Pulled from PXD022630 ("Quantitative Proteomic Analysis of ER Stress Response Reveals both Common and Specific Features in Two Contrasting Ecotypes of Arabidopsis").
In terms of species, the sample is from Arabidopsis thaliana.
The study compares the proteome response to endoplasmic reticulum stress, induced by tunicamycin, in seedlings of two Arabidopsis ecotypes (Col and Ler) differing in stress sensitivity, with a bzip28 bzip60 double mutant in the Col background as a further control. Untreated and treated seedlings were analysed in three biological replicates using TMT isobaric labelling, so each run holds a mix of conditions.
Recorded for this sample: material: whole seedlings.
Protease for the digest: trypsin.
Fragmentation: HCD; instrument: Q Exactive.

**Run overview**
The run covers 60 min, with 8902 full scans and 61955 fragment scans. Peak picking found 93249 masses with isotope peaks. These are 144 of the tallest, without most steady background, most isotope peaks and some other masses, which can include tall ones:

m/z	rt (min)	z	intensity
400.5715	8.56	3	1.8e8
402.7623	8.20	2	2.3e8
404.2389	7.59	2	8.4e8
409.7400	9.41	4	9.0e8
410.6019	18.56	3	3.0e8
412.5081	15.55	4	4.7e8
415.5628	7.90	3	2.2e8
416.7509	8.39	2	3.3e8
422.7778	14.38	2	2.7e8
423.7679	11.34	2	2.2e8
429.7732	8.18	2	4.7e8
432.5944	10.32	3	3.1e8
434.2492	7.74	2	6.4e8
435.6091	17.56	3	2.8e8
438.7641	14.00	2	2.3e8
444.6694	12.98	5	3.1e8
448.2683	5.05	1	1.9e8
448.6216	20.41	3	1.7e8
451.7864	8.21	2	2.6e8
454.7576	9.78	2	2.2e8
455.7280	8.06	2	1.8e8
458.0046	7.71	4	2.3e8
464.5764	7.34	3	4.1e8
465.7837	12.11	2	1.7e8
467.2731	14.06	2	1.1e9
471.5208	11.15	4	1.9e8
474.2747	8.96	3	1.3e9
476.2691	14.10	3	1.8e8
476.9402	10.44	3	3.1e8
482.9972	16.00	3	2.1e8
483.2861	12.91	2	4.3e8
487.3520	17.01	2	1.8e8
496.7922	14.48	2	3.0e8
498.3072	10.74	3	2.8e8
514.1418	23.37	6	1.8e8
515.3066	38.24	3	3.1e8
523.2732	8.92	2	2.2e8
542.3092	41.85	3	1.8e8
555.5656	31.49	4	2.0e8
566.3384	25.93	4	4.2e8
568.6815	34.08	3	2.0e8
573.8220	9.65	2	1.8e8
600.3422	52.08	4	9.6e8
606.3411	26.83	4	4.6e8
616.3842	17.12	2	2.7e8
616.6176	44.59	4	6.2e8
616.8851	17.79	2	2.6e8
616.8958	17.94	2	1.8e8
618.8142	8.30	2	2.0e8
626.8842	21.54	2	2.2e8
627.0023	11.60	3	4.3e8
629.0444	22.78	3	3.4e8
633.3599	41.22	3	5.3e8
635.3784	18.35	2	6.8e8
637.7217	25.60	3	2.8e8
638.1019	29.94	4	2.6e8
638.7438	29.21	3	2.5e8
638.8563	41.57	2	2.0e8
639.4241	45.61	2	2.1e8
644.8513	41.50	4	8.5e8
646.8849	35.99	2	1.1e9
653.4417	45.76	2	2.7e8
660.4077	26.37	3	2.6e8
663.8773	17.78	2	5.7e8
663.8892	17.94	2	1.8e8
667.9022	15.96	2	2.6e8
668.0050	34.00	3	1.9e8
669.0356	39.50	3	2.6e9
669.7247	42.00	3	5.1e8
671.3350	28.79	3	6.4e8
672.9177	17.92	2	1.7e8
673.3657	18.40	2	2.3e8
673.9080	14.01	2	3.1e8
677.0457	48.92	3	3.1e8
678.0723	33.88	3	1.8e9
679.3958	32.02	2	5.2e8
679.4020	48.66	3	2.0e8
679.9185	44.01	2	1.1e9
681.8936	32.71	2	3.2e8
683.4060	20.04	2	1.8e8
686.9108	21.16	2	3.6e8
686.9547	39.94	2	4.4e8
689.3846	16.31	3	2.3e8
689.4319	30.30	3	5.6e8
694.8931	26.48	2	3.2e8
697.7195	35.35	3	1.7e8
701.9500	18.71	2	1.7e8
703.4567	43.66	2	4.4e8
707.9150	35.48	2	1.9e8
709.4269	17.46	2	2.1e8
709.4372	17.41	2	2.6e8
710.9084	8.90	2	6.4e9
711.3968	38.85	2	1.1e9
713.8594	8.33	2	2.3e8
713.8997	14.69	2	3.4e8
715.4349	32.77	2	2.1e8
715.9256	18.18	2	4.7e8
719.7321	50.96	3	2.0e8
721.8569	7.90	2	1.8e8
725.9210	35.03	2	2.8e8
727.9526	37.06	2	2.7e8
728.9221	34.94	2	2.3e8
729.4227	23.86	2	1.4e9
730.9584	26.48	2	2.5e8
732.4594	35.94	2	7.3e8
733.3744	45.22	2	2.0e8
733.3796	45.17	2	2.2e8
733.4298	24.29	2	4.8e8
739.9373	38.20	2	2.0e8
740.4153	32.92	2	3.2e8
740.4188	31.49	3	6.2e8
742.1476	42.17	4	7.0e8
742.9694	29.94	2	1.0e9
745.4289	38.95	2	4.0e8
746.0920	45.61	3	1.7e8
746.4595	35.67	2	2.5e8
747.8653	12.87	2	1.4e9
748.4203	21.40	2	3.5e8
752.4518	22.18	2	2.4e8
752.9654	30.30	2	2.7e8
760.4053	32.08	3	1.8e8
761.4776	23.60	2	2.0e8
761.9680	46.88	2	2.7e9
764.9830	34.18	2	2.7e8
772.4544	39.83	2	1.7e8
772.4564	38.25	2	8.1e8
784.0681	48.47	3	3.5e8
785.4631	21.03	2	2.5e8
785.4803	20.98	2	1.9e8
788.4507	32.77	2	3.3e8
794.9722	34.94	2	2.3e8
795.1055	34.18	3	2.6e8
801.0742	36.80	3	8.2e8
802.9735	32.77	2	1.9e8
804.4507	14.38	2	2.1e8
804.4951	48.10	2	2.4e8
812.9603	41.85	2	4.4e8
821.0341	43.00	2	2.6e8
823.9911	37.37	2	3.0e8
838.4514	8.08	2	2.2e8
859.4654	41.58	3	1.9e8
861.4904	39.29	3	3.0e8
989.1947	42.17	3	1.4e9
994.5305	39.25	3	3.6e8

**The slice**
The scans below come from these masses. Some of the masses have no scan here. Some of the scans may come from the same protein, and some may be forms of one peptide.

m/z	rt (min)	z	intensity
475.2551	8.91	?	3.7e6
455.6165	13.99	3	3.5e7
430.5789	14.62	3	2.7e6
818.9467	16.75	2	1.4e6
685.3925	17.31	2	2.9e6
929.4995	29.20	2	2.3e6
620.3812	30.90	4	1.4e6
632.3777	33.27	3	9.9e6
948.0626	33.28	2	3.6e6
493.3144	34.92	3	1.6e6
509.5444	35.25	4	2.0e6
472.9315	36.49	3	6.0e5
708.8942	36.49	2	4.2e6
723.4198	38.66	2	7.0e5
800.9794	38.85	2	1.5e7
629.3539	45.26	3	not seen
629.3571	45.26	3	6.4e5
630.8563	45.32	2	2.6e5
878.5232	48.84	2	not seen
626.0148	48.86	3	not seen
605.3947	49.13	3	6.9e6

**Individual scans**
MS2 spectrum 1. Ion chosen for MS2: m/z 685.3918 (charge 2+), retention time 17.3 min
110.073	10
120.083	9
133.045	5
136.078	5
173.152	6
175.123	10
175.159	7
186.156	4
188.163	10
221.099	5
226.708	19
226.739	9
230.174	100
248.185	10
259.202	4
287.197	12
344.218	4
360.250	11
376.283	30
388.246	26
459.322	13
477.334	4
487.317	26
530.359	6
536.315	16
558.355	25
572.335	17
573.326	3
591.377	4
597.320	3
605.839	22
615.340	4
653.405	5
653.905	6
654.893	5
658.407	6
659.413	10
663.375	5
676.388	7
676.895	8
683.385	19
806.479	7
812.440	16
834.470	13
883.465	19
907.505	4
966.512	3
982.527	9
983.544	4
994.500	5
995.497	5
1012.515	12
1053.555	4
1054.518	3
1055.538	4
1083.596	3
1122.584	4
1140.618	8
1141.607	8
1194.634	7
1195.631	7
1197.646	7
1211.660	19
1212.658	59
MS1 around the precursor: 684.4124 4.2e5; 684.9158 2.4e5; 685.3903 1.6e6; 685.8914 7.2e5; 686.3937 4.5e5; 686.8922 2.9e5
Peptide: [TMT6plex]-GTVAEFC[Carbamidomethyl]K[TMT6plex]
Confidence: 99%
Labelled peaks: [(376.283, "y1"), (536.315, "y2"), (683.385, "y3"), (812.440, "y4"), (883.465, "y5"), (982.527, "y6"), (1083.596, "y7"), (287.197, "b1"), (388.246, "b2"), (487.317, "b3"), (558.355, "b4"), (834.470, "b6"), (994.500, "b7"), (259.202, "a1"), (360.250, "a2"), (459.322, "a3"), (530.359, "a4"), (806.479, "a6"), (966.512, "a7"), (676.388, "p-H2O²⁺"), (120.083, "imm F"), (133.045, "imm C(cam)"), (230.174, "whole tag"), (676.895, "p-H2O²⁺ iso1"), (983.544, "y6 iso1"), (995.497, "b7 iso1")]

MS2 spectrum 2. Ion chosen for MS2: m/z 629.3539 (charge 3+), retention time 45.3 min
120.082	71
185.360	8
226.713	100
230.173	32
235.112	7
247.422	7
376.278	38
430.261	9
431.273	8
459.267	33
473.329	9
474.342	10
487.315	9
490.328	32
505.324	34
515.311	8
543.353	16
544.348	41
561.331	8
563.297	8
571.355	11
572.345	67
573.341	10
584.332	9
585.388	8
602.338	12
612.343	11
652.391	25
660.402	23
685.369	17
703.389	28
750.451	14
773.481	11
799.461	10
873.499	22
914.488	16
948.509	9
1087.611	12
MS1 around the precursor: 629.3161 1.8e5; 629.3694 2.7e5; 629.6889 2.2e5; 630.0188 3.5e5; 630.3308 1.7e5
Peptide: [TMT6plex]-GDLSTLGVDFFEK[TMT6plex]
Confidence: 99%
Labelled peaks: [(376.278, "y1"), (505.324, "y2"), (652.391, "y3"), (799.461, "y4"), (914.488, "y5"), (515.311, "b3"), (602.338, "b4"), (703.389, "b5"), (873.499, "b7"), (1087.611, "b9"), (584.332, "b4-H2O"), (685.369, "b5-H2O"), (487.315, "a3"), (120.082, "imm F"), (230.173, "whole tag")]

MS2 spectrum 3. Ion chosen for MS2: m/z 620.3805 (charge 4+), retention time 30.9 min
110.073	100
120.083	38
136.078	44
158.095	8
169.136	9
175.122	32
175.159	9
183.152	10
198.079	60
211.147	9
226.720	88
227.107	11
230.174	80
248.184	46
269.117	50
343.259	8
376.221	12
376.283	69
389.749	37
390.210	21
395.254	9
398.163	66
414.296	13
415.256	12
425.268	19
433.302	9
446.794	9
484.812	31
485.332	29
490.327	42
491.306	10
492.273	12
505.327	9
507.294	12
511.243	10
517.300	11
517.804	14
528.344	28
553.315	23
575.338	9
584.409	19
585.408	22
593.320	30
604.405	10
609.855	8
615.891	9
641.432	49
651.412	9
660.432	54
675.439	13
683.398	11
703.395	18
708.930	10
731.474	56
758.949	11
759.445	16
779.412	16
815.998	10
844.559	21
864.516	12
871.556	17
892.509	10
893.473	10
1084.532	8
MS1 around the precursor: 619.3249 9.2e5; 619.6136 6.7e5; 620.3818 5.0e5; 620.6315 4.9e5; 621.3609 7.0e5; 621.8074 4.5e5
Peptide: [TMT6plex]-ANLLHALTNAGIK[TMT6plex]PDDK[TMT6plex]
Confidence: 99%
Labelled peaks: [(376.283, "y1"), (491.306, "y2"), (703.395, "y4"), (615.891, "y7²⁺"), (651.412, "y8²⁺"), (758.949, "y10²⁺"), (415.256, "b2"), (528.344, "b3"), (641.432, "b4"), (389.749, "b5²⁺"), (425.268, "b6²⁺"), (110.073, "imm H"), (230.174, "whole tag"), (759.445, "y10²⁺ iso1")]

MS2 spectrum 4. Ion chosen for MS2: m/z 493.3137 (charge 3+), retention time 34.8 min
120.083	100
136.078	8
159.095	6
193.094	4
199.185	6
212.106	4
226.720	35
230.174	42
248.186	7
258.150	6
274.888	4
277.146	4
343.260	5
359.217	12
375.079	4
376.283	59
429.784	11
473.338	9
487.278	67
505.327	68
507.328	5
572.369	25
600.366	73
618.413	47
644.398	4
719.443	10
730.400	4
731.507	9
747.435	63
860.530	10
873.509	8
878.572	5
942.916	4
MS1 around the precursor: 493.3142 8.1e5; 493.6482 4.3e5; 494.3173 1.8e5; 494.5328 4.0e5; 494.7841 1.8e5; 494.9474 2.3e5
Peptide: [TMT6plex]-EQLFIIEK[TMT6plex]
Confidence: 99%
Labelled peaks: [(376.283, "y1"), (505.327, "y2"), (618.413, "y3"), (731.507, "y4"), (878.572, "y5"), (359.217, "b1"), (487.278, "b2"), (600.366, "b3"), (747.435, "b4"), (860.530, "b5"), (730.400, "b4-NH3"), (572.369, "a3"), (719.443, "a4"), (120.083, "imm F"), (230.174, "whole tag")]

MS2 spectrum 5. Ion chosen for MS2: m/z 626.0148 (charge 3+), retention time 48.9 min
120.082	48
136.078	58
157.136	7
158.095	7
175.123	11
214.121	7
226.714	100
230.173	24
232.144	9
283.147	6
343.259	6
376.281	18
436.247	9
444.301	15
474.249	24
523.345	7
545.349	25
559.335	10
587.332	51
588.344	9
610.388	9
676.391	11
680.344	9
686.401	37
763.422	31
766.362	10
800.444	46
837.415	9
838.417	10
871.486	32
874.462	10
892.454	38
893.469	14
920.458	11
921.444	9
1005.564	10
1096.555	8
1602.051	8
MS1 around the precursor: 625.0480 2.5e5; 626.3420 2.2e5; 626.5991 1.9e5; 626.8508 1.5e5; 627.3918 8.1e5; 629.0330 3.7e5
Peptide: [TMT6plex]-DEIVNAIESMTVIGR
Confidence: 99%
Labelled peaks: [(175.123, "y1"), (232.144, "y2"), (444.301, "y4"), (545.349, "y5"), (676.391, "y6"), (763.422, "y7"), (892.454, "y8"), (1005.564, "y9"), (474.249, "b2"), (587.332, "b3"), (686.401, "b4"), (800.444, "b5"), (871.486, "b6"), (158.095, "y1-NH3"), (874.462, "y8-H2O"), (559.335, "a3"), (214.121, "internal-VN"), (230.173, "whole tag"), (588.344, "b3 iso1"), (893.469, "y8 iso1")]

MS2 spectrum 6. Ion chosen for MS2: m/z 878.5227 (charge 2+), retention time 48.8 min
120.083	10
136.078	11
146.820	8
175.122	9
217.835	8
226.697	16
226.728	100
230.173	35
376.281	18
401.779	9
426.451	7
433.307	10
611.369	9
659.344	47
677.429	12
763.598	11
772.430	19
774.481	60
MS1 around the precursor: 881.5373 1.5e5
Peptide: [TMT6plex]-NWELPLPPFGK[TMT6plex]
Confidence: 95%
Labelled peaks: [(376.281, "y1"), (433.307, "y2"), (677.429, "y4"), (774.481, "y5"), (659.344, "b3"), (772.430, "b4"), (120.083, "imm F"), (230.173, "whole tag")]

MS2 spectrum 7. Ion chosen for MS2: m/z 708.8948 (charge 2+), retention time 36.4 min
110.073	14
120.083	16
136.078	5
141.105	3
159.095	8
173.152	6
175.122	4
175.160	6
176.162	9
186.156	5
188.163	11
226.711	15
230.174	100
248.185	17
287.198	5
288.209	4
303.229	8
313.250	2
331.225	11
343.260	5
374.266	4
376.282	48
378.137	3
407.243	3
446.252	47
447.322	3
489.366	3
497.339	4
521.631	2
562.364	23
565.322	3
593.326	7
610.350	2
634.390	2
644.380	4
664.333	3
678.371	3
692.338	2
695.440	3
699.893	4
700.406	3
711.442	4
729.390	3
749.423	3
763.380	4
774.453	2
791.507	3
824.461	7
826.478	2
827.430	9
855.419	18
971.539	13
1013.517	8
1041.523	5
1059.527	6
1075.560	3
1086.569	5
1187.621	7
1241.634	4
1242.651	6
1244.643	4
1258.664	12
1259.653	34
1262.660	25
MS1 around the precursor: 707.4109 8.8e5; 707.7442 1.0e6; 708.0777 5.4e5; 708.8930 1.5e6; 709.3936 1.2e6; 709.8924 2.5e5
Peptide: [TMT6plex]-TDFDFWK[TMT6plex]
Confidence: 99%
Labelled peaks: [(376.282, "y1"), (562.364, "y2"), (824.461, "y4"), (971.539, "y5"), (1086.569, "y6"), (331.225, "b1"), (446.252, "b2"), (593.326, "b3"), (855.419, "b5"), (1041.523, "b6"), (303.229, "a1"), (565.322, "a3"), (827.430, "a5"), (1013.517, "a6"), (699.893, "p-H2O²⁺"), (378.137, "internal-DFD"), (120.083, "imm F"), (159.095, "imm W"), (230.174, "whole tag"), (700.406, "p-H2O²⁺ iso1")]

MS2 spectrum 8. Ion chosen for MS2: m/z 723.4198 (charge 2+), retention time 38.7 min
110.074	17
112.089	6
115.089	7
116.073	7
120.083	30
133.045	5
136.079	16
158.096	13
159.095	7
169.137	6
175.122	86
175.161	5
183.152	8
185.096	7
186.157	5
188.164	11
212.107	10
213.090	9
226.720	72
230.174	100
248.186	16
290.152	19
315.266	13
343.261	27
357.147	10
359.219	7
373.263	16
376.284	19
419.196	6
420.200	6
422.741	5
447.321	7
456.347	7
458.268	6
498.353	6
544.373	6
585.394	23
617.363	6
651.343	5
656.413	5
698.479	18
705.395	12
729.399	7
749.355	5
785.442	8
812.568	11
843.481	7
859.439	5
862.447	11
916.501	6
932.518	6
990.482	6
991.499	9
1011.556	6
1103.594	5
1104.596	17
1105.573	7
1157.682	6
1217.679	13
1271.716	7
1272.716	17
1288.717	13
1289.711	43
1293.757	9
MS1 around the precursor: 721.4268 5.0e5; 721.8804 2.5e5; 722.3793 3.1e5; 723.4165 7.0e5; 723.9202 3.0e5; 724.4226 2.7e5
Peptide: [TMT6plex]-LLELISEEDR
Confidence: 99%
Labelled peaks: [(175.122, "y1"), (290.152, "y2"), (419.196, "y3"), (343.261, "b1"), (456.347, "b2"), (585.394, "b3"), (698.479, "b4"), (1271.716, "b9"), (158.096, "y1-NH3"), (315.266, "a1"), (112.089, "imm R-NH3"), (230.174, "whole tag")]

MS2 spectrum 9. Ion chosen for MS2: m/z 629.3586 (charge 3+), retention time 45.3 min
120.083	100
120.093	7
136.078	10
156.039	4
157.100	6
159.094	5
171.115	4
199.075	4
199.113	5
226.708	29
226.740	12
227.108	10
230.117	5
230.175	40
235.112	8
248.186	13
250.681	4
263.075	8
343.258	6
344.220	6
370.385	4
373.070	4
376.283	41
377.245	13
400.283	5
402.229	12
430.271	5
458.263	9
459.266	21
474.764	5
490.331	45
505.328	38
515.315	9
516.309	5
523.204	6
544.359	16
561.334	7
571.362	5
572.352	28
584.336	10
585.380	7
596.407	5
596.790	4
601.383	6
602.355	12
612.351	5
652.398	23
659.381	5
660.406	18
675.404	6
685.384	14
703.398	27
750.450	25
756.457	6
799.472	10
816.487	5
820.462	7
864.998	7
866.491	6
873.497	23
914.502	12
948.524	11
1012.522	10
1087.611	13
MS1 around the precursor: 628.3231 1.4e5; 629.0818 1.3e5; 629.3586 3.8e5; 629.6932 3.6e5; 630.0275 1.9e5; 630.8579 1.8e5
The same precursor as scan 2 and at about the same time. Shared peaks include scan 2's b5, b7, b9, y1, y2, y3, y4 and y5.
Peptide: [TMT6plex]-GDLSTLGVDFFEK[TMT6plex]
Confidence: 99%
Labelled peaks: [(376.283, "y1"), (505.328, "y2"), (652.398, "y3"), (799.472, "y4"), (914.502, "y5"), (402.229, "b2"), (515.315, "b3"), (602.355, "b4"), (703.398, "b5"), (816.487, "b6"), (873.497, "b7"), (1087.611, "b9"), (584.336, "b4-H2O"), (685.384, "b5-H2O"), (675.404, "a5"), (157.100, "internal-GV"), (171.115, "internal-LG"), (120.083, "imm F"), (230.175, "whole tag"), (516.309, "b3 iso1")]

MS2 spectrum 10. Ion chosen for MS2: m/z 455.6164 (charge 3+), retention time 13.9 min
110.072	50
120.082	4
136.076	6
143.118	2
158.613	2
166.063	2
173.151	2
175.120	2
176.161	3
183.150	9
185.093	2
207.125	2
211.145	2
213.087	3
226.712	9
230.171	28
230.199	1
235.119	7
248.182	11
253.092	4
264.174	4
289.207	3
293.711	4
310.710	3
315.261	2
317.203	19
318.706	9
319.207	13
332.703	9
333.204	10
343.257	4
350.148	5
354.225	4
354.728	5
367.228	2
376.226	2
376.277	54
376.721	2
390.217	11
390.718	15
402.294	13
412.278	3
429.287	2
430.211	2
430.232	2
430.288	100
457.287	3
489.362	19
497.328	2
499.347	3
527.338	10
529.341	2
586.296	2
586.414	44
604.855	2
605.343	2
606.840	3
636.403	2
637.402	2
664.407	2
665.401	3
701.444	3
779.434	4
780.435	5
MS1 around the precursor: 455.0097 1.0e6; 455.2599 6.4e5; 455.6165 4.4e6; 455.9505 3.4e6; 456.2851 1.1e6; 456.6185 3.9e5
Peptide: [TMT6plex]-SLPHDPIK[TMT6plex]
Confidence: 90%
Labelled peaks: [(376.277, "y1"), (489.362, "y2"), (586.414, "y3"), (293.711, "y3²⁺"), (701.444, "y4"), (317.203, "b1"), (430.288, "b2"), (527.338, "b3"), (332.703, "b4²⁺"), (779.434, "b5"), (390.217, "b5²⁺"), (412.278, "b2-H2O"), (289.207, "a1"), (402.294, "a2"), (499.347, "a3"), (183.150, "internal-LP-CO"), (185.093, "internal-DP-CO"), (207.125, "internal-PH-CO"), (211.145, "internal-LP"), (213.087, "internal-DP"), (235.119, "internal-PH"), (253.092, "internal-HD"), (350.148, "internal-PHD"), (110.072, "imm H"), (230.171, "whole tag")]

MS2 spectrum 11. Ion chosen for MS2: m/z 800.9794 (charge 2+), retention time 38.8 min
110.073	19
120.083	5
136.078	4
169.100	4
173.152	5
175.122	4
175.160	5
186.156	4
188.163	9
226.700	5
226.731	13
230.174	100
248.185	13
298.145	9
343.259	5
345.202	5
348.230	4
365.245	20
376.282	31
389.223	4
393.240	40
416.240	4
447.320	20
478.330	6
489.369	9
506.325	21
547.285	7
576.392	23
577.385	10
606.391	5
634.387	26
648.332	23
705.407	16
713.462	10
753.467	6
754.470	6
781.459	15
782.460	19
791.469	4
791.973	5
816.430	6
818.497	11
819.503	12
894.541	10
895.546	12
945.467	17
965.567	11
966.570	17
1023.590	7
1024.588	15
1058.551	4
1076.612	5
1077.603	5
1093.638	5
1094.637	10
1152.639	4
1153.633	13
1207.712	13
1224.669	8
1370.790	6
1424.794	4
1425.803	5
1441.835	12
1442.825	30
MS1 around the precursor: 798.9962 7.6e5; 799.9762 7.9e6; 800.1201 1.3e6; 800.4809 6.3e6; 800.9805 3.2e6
Peptide: [TMT6plex]-YLQFLEEAK[TMT6plex] isolated at M+2
Confidence: 99%
Labelled peaks: [(376.282, "y1"), (447.320, "y2"), (705.407, "y4"), (818.497, "y5"), (965.567, "y6"), (1093.638, "y7"), (393.240, "b1"), (506.325, "b2"), (634.387, "b3"), (781.459, "b4"), (894.541, "b5"), (1023.590, "b6"), (1152.639, "b7"), (365.245, "a1"), (478.330, "a2"), (606.391, "a3"), (753.467, "a4"), (791.469, "p-NH3²⁺"), (389.223, "internal-LQF"), (120.083, "imm F"), (136.078, "imm Y"), (230.174, "whole tag"), (754.470, "a4 iso1"), (782.460, "b4 iso1"), (791.973, "p-NH3²⁺ iso1"), (819.503, "y5 iso1"), (895.546, "b5 iso1"), (966.570, "y6 iso1"), (1024.588, "b6 iso1"), (1094.637, "y7 iso1"), (1153.633, "b7 iso1")]

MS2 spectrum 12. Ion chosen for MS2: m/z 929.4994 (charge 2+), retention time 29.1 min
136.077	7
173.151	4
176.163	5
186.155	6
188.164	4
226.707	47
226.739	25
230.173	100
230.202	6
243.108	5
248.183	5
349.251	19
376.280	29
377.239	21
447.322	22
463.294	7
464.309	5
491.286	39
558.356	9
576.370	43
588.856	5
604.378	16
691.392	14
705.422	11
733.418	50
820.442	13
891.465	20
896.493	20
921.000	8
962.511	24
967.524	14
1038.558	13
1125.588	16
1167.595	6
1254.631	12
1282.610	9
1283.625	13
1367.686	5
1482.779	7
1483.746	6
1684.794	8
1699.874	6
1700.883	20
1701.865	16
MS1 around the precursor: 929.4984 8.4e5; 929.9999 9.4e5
Peptide: [TMT6plex]-FNLEYAAEDEAK[TMT6plex]
Confidence: 99%
Labelled peaks: [(376.280, "y1"), (447.322, "y2"), (576.370, "y3"), (691.392, "y4"), (820.442, "y5"), (891.465, "y6"), (962.511, "y7"), (1125.588, "y8"), (1254.631, "y9"), (1367.686, "y10"), (377.239, "b1"), (491.286, "b2"), (604.378, "b3"), (733.418, "b4"), (896.493, "b5"), (967.524, "b6"), (1038.558, "b7"), (1167.595, "b8"), (1282.610, "b9"), (558.356, "y3-H2O"), (349.251, "a1"), (463.294, "a2"), (705.422, "a4"), (921.000, "p-NH3²⁺"), (136.077, "imm Y"), (230.173, "whole tag"), (1283.625, "b9 iso1")]

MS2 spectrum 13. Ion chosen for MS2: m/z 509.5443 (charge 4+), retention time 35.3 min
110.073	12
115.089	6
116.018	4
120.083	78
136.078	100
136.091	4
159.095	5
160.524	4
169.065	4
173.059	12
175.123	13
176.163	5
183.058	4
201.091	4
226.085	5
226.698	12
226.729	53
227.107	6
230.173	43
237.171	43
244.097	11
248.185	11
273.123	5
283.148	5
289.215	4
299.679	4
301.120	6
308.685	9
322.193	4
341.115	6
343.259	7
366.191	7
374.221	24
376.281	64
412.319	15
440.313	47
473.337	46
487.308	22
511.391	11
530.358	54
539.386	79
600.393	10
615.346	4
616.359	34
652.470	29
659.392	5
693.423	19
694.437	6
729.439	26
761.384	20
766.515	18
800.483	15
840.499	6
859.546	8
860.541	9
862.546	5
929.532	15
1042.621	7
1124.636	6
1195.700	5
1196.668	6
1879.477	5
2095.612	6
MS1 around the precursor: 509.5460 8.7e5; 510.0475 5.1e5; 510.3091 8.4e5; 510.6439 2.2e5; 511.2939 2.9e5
Peptide: [TMT6plex]-PLVLNEGDGAFYGPK[TMT6plex]
Confidence: 99%
Labelled peaks: [(376.281, "y1"), (473.337, "y2"), (237.171, "y2²⁺"), (530.358, "y3"), (693.423, "y4"), (840.499, "y5"), (440.313, "b2"), (539.386, "b3"), (652.470, "b4"), (766.515, "b5"), (1124.636, "b9"), (412.319, "a2"), (511.391, "a3"), (173.059, "internal-GD"), (226.085, "internal-NE-H2O"), (244.097, "internal-NE"), (301.120, "internal-NEG"), (120.083, "imm F"), (136.078, "imm Y"), (230.173, "whole tag"), (694.437, "y4 iso1")]

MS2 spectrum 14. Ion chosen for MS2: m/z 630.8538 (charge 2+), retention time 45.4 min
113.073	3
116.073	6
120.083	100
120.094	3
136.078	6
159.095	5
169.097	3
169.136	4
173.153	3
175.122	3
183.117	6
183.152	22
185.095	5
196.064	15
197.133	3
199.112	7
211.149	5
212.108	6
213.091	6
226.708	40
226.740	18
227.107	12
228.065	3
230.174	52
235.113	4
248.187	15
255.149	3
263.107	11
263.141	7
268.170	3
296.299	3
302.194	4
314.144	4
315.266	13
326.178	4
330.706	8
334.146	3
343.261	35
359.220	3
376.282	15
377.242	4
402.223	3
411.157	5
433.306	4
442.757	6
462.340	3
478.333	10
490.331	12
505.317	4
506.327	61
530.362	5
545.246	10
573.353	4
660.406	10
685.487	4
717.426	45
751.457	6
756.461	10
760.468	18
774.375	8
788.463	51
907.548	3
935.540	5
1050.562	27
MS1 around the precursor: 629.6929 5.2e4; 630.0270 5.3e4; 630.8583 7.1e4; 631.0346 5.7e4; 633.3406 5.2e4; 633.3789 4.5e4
Peptide: unknown

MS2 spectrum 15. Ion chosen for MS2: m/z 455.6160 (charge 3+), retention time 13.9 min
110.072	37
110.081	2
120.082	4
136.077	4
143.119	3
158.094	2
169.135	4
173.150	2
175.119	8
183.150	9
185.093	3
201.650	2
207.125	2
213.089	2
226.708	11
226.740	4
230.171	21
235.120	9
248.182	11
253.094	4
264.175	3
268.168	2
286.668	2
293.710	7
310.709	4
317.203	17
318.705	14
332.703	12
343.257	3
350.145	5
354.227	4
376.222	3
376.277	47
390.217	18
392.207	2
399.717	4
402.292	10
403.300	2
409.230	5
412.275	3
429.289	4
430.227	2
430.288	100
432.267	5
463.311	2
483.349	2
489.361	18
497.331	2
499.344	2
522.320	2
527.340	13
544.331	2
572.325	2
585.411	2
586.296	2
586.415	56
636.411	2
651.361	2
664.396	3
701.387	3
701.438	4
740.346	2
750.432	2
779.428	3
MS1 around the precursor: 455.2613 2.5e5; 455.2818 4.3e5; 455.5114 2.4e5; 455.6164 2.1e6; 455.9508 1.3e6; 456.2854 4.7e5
The same precursor as scan 10 and at about the same time. Recurring here: that scan's b4²⁺, b5, b5²⁺, y1, y2, y3, y3²⁺ and y4.
Peptide: [TMT6plex]-SLPHDPIK[TMT6plex]
Confidence: 90%
Labelled peaks: [(376.277, "y1"), (489.361, "y2"), (586.415, "y3"), (293.710, "y3²⁺"), (701.438, "y4"), (317.203, "b1"), (430.288, "b2"), (527.340, "b3"), (664.396, "b4"), (332.703, "b4²⁺"), (779.428, "b5"), (390.217, "b5²⁺"), (412.275, "b2-H2O"), (402.292, "a2"), (499.344, "a3"), (636.411, "a4"), (185.093, "internal-DP-CO"), (207.125, "internal-PH-CO"), (213.089, "internal-DP"), (235.120, "internal-PH"), (253.094, "internal-HD"), (350.145, "internal-PHD"), (110.072, "imm H"), (230.171, "whole tag"), (403.300, "a2 iso1")]

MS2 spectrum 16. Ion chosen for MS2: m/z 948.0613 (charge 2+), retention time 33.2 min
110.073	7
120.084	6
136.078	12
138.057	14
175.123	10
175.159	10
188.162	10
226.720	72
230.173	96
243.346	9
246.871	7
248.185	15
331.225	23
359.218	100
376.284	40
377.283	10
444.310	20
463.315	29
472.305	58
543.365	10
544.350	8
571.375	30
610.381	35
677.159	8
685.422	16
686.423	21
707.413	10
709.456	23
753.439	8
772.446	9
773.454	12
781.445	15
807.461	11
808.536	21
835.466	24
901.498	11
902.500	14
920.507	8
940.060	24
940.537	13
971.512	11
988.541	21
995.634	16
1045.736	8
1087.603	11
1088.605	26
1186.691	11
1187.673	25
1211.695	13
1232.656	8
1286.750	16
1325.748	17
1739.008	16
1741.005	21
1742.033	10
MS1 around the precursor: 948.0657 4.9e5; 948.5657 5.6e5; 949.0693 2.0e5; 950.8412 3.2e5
Peptide: [TMT6plex]-EIVNSESVVVFSK[TMT6plex]
Confidence: 99%
Labelled peaks: [(376.284, "y1"), (463.315, "y2"), (610.381, "y3"), (709.456, "y4"), (808.536, "y5"), (359.218, "b1"), (472.305, "b2"), (571.375, "b3"), (685.422, "b4"), (772.446, "b5"), (901.498, "b6"), (988.541, "b7"), (1087.603, "b8"), (1186.691, "b9"), (971.512, "b7-NH3"), (331.225, "a1"), (444.310, "a2"), (120.084, "imm F"), (230.173, "whole tag"), (377.283, "y1 iso1")]

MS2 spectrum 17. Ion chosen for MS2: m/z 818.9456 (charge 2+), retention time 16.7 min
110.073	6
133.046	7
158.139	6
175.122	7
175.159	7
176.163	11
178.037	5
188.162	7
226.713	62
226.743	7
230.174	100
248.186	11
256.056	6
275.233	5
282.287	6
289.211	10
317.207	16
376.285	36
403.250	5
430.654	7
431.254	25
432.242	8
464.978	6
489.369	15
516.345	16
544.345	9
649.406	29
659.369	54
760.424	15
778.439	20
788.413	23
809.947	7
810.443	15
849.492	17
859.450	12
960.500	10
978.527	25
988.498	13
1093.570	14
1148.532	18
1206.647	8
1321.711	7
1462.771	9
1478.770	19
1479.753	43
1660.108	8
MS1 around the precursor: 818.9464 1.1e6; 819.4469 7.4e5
Peptide: [TMT6plex]-SNIDEAEC[Carbamidomethyl]LK[TMT6plex]
Confidence: 99%
Labelled peaks: [(376.285, "y1"), (489.369, "y2"), (649.406, "y3"), (778.439, "y4"), (849.492, "y5"), (978.527, "y6"), (1093.570, "y7"), (1206.647, "y8"), (317.207, "b1"), (431.254, "b2"), (544.345, "b3"), (659.369, "b4"), (788.413, "b5"), (859.450, "b6"), (988.498, "b7"), (1148.532, "b8"), (760.424, "y4-H2O"), (960.500, "y6-H2O"), (289.211, "a1"), (403.250, "a2"), (516.345, "a3"), (809.947, "p-H2O²⁺"), (810.443, "p-NH3²⁺"), (133.046, "imm C(cam)"), (230.174, "whole tag")]

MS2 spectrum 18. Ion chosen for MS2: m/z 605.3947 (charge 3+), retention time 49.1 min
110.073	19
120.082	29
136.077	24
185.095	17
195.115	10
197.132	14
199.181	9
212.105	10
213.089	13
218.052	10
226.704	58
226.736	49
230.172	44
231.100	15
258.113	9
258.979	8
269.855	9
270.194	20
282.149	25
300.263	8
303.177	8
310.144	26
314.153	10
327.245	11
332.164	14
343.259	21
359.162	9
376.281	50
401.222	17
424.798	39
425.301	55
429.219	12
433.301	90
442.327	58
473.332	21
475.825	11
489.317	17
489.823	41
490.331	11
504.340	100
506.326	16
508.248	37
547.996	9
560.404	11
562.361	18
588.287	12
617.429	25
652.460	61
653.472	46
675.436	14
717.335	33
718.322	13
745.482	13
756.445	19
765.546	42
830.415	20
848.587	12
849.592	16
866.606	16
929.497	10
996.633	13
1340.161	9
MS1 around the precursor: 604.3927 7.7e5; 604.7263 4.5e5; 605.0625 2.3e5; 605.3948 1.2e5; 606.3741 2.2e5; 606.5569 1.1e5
Peptide: [TMT6plex]-LVPLLTEAGAIAGK[TMT6plex] isolated at M+3
Confidence: 99%
Labelled peaks: [(376.281, "y1"), (433.301, "y2"), (504.340, "y3"), (617.429, "y4"), (745.482, "y6"), (343.259, "b1"), (442.327, "b2"), (652.460, "b4"), (765.546, "b5"), (866.606, "b6"), (848.587, "b6-H2O"), (258.113, "internal-EAG"), (359.162, "internal-TEAG"), (230.172, "whole tag"), (653.472, "b4 iso1"), (849.592, "b6-H2O iso1")]

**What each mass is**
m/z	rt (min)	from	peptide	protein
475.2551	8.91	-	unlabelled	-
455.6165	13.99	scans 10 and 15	[TMT6plex]-SLPHDPIK[TMT6plex]	THRRS
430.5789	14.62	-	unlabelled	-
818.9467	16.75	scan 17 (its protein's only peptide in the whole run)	[TMT6plex]-SNIDEAEC[Carbamidomethyl]LK[TMT6plex]	Glycosyltransferase (A0A178UXN8) (rests on one peptide)
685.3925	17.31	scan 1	[TMT6plex]-GTVAEFC[Carbamidomethyl]K[TMT6plex]	SAE1B-1 (or a close relative)
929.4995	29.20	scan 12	[TMT6plex]-FNLEYAAEDEAK[TMT6plex]	THRRS
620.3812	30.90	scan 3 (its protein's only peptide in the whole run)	[TMT6plex]-ANLLHALTNAGIK[TMT6plex]PDDK[TMT6plex]	RNS3 (rests on one peptide)
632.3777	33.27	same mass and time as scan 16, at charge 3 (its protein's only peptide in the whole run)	[TMT6plex]-EIVNSESVVVFSK[TMT6plex]	GRXC2 (rests on one peptide)
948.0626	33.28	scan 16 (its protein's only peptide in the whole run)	[TMT6plex]-EIVNSESVVVFSK[TMT6plex]	GRXC2 (rests on one peptide)
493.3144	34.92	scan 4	[TMT6plex]-EQLFIIEK[TMT6plex]	PAP11
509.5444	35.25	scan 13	[TMT6plex]-PLVLNEGDGAFYGPK[TMT6plex]	THRRS
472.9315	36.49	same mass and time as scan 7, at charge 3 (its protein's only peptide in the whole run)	[TMT6plex]-TDFDFWK[TMT6plex]	GPT1 (rests on one peptide)
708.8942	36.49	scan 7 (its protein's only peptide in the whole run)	[TMT6plex]-TDFDFWK[TMT6plex]	GPT1 (rests on one peptide)
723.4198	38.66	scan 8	[TMT6plex]-LLELISEEDR	PAP11
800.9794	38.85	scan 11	[TMT6plex]-YLQFLEEAK[TMT6plex] isolated at M+2	THRRS
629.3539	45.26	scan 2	[TMT6plex]-GDLSTLGVDFFEK[TMT6plex]	SAE1B-1
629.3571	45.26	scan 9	[TMT6plex]-GDLSTLGVDFFEK[TMT6plex]	SAE1B-1
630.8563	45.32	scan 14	unlabelled	-
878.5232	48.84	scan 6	[TMT6plex]-NWELPLPPFGK[TMT6plex]	PAP11
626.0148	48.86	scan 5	[TMT6plex]-DEIVNAIESMTVIGR	PAP11
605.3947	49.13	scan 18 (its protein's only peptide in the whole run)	[TMT6plex]-LVPLLTEAGAIAGK[TMT6plex] isolated at M+3	GRXC2 (rests on one peptide)

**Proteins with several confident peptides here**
- Scans 1, 2 and 9: 2 peptides of SUMO-activating enzyme subunit 1B-1 (SAE1B-1, P0DI12). These scans cover residues 41-48 and 111-123 of its 320 residues. 1 of the peptides could also come from a close relative.
- Scans 4, 5, 6 and 8: 4 peptides of Probable plastid-lipid-associated protein 11, chloroplastic (PAP11, O81304). These scans cover residues 40-49, 61-75, 97-104 and 165-175 of its 212 residues.
- Scans 10, 11, 12, 13 and 15: 4 peptides of Threonine--tRNA ligase, mitochondrial 1 (THRRS, O04630). These scans cover residues 69-76, 305-313, 523-537 and 565-576 of its 709 residues.
- Scans 16 and 18: 2 peptides of Glutaredoxin-C2 (GRXC2, Q9FNE2). These scans cover residues 8-20 and 92-105 of its 111 residues.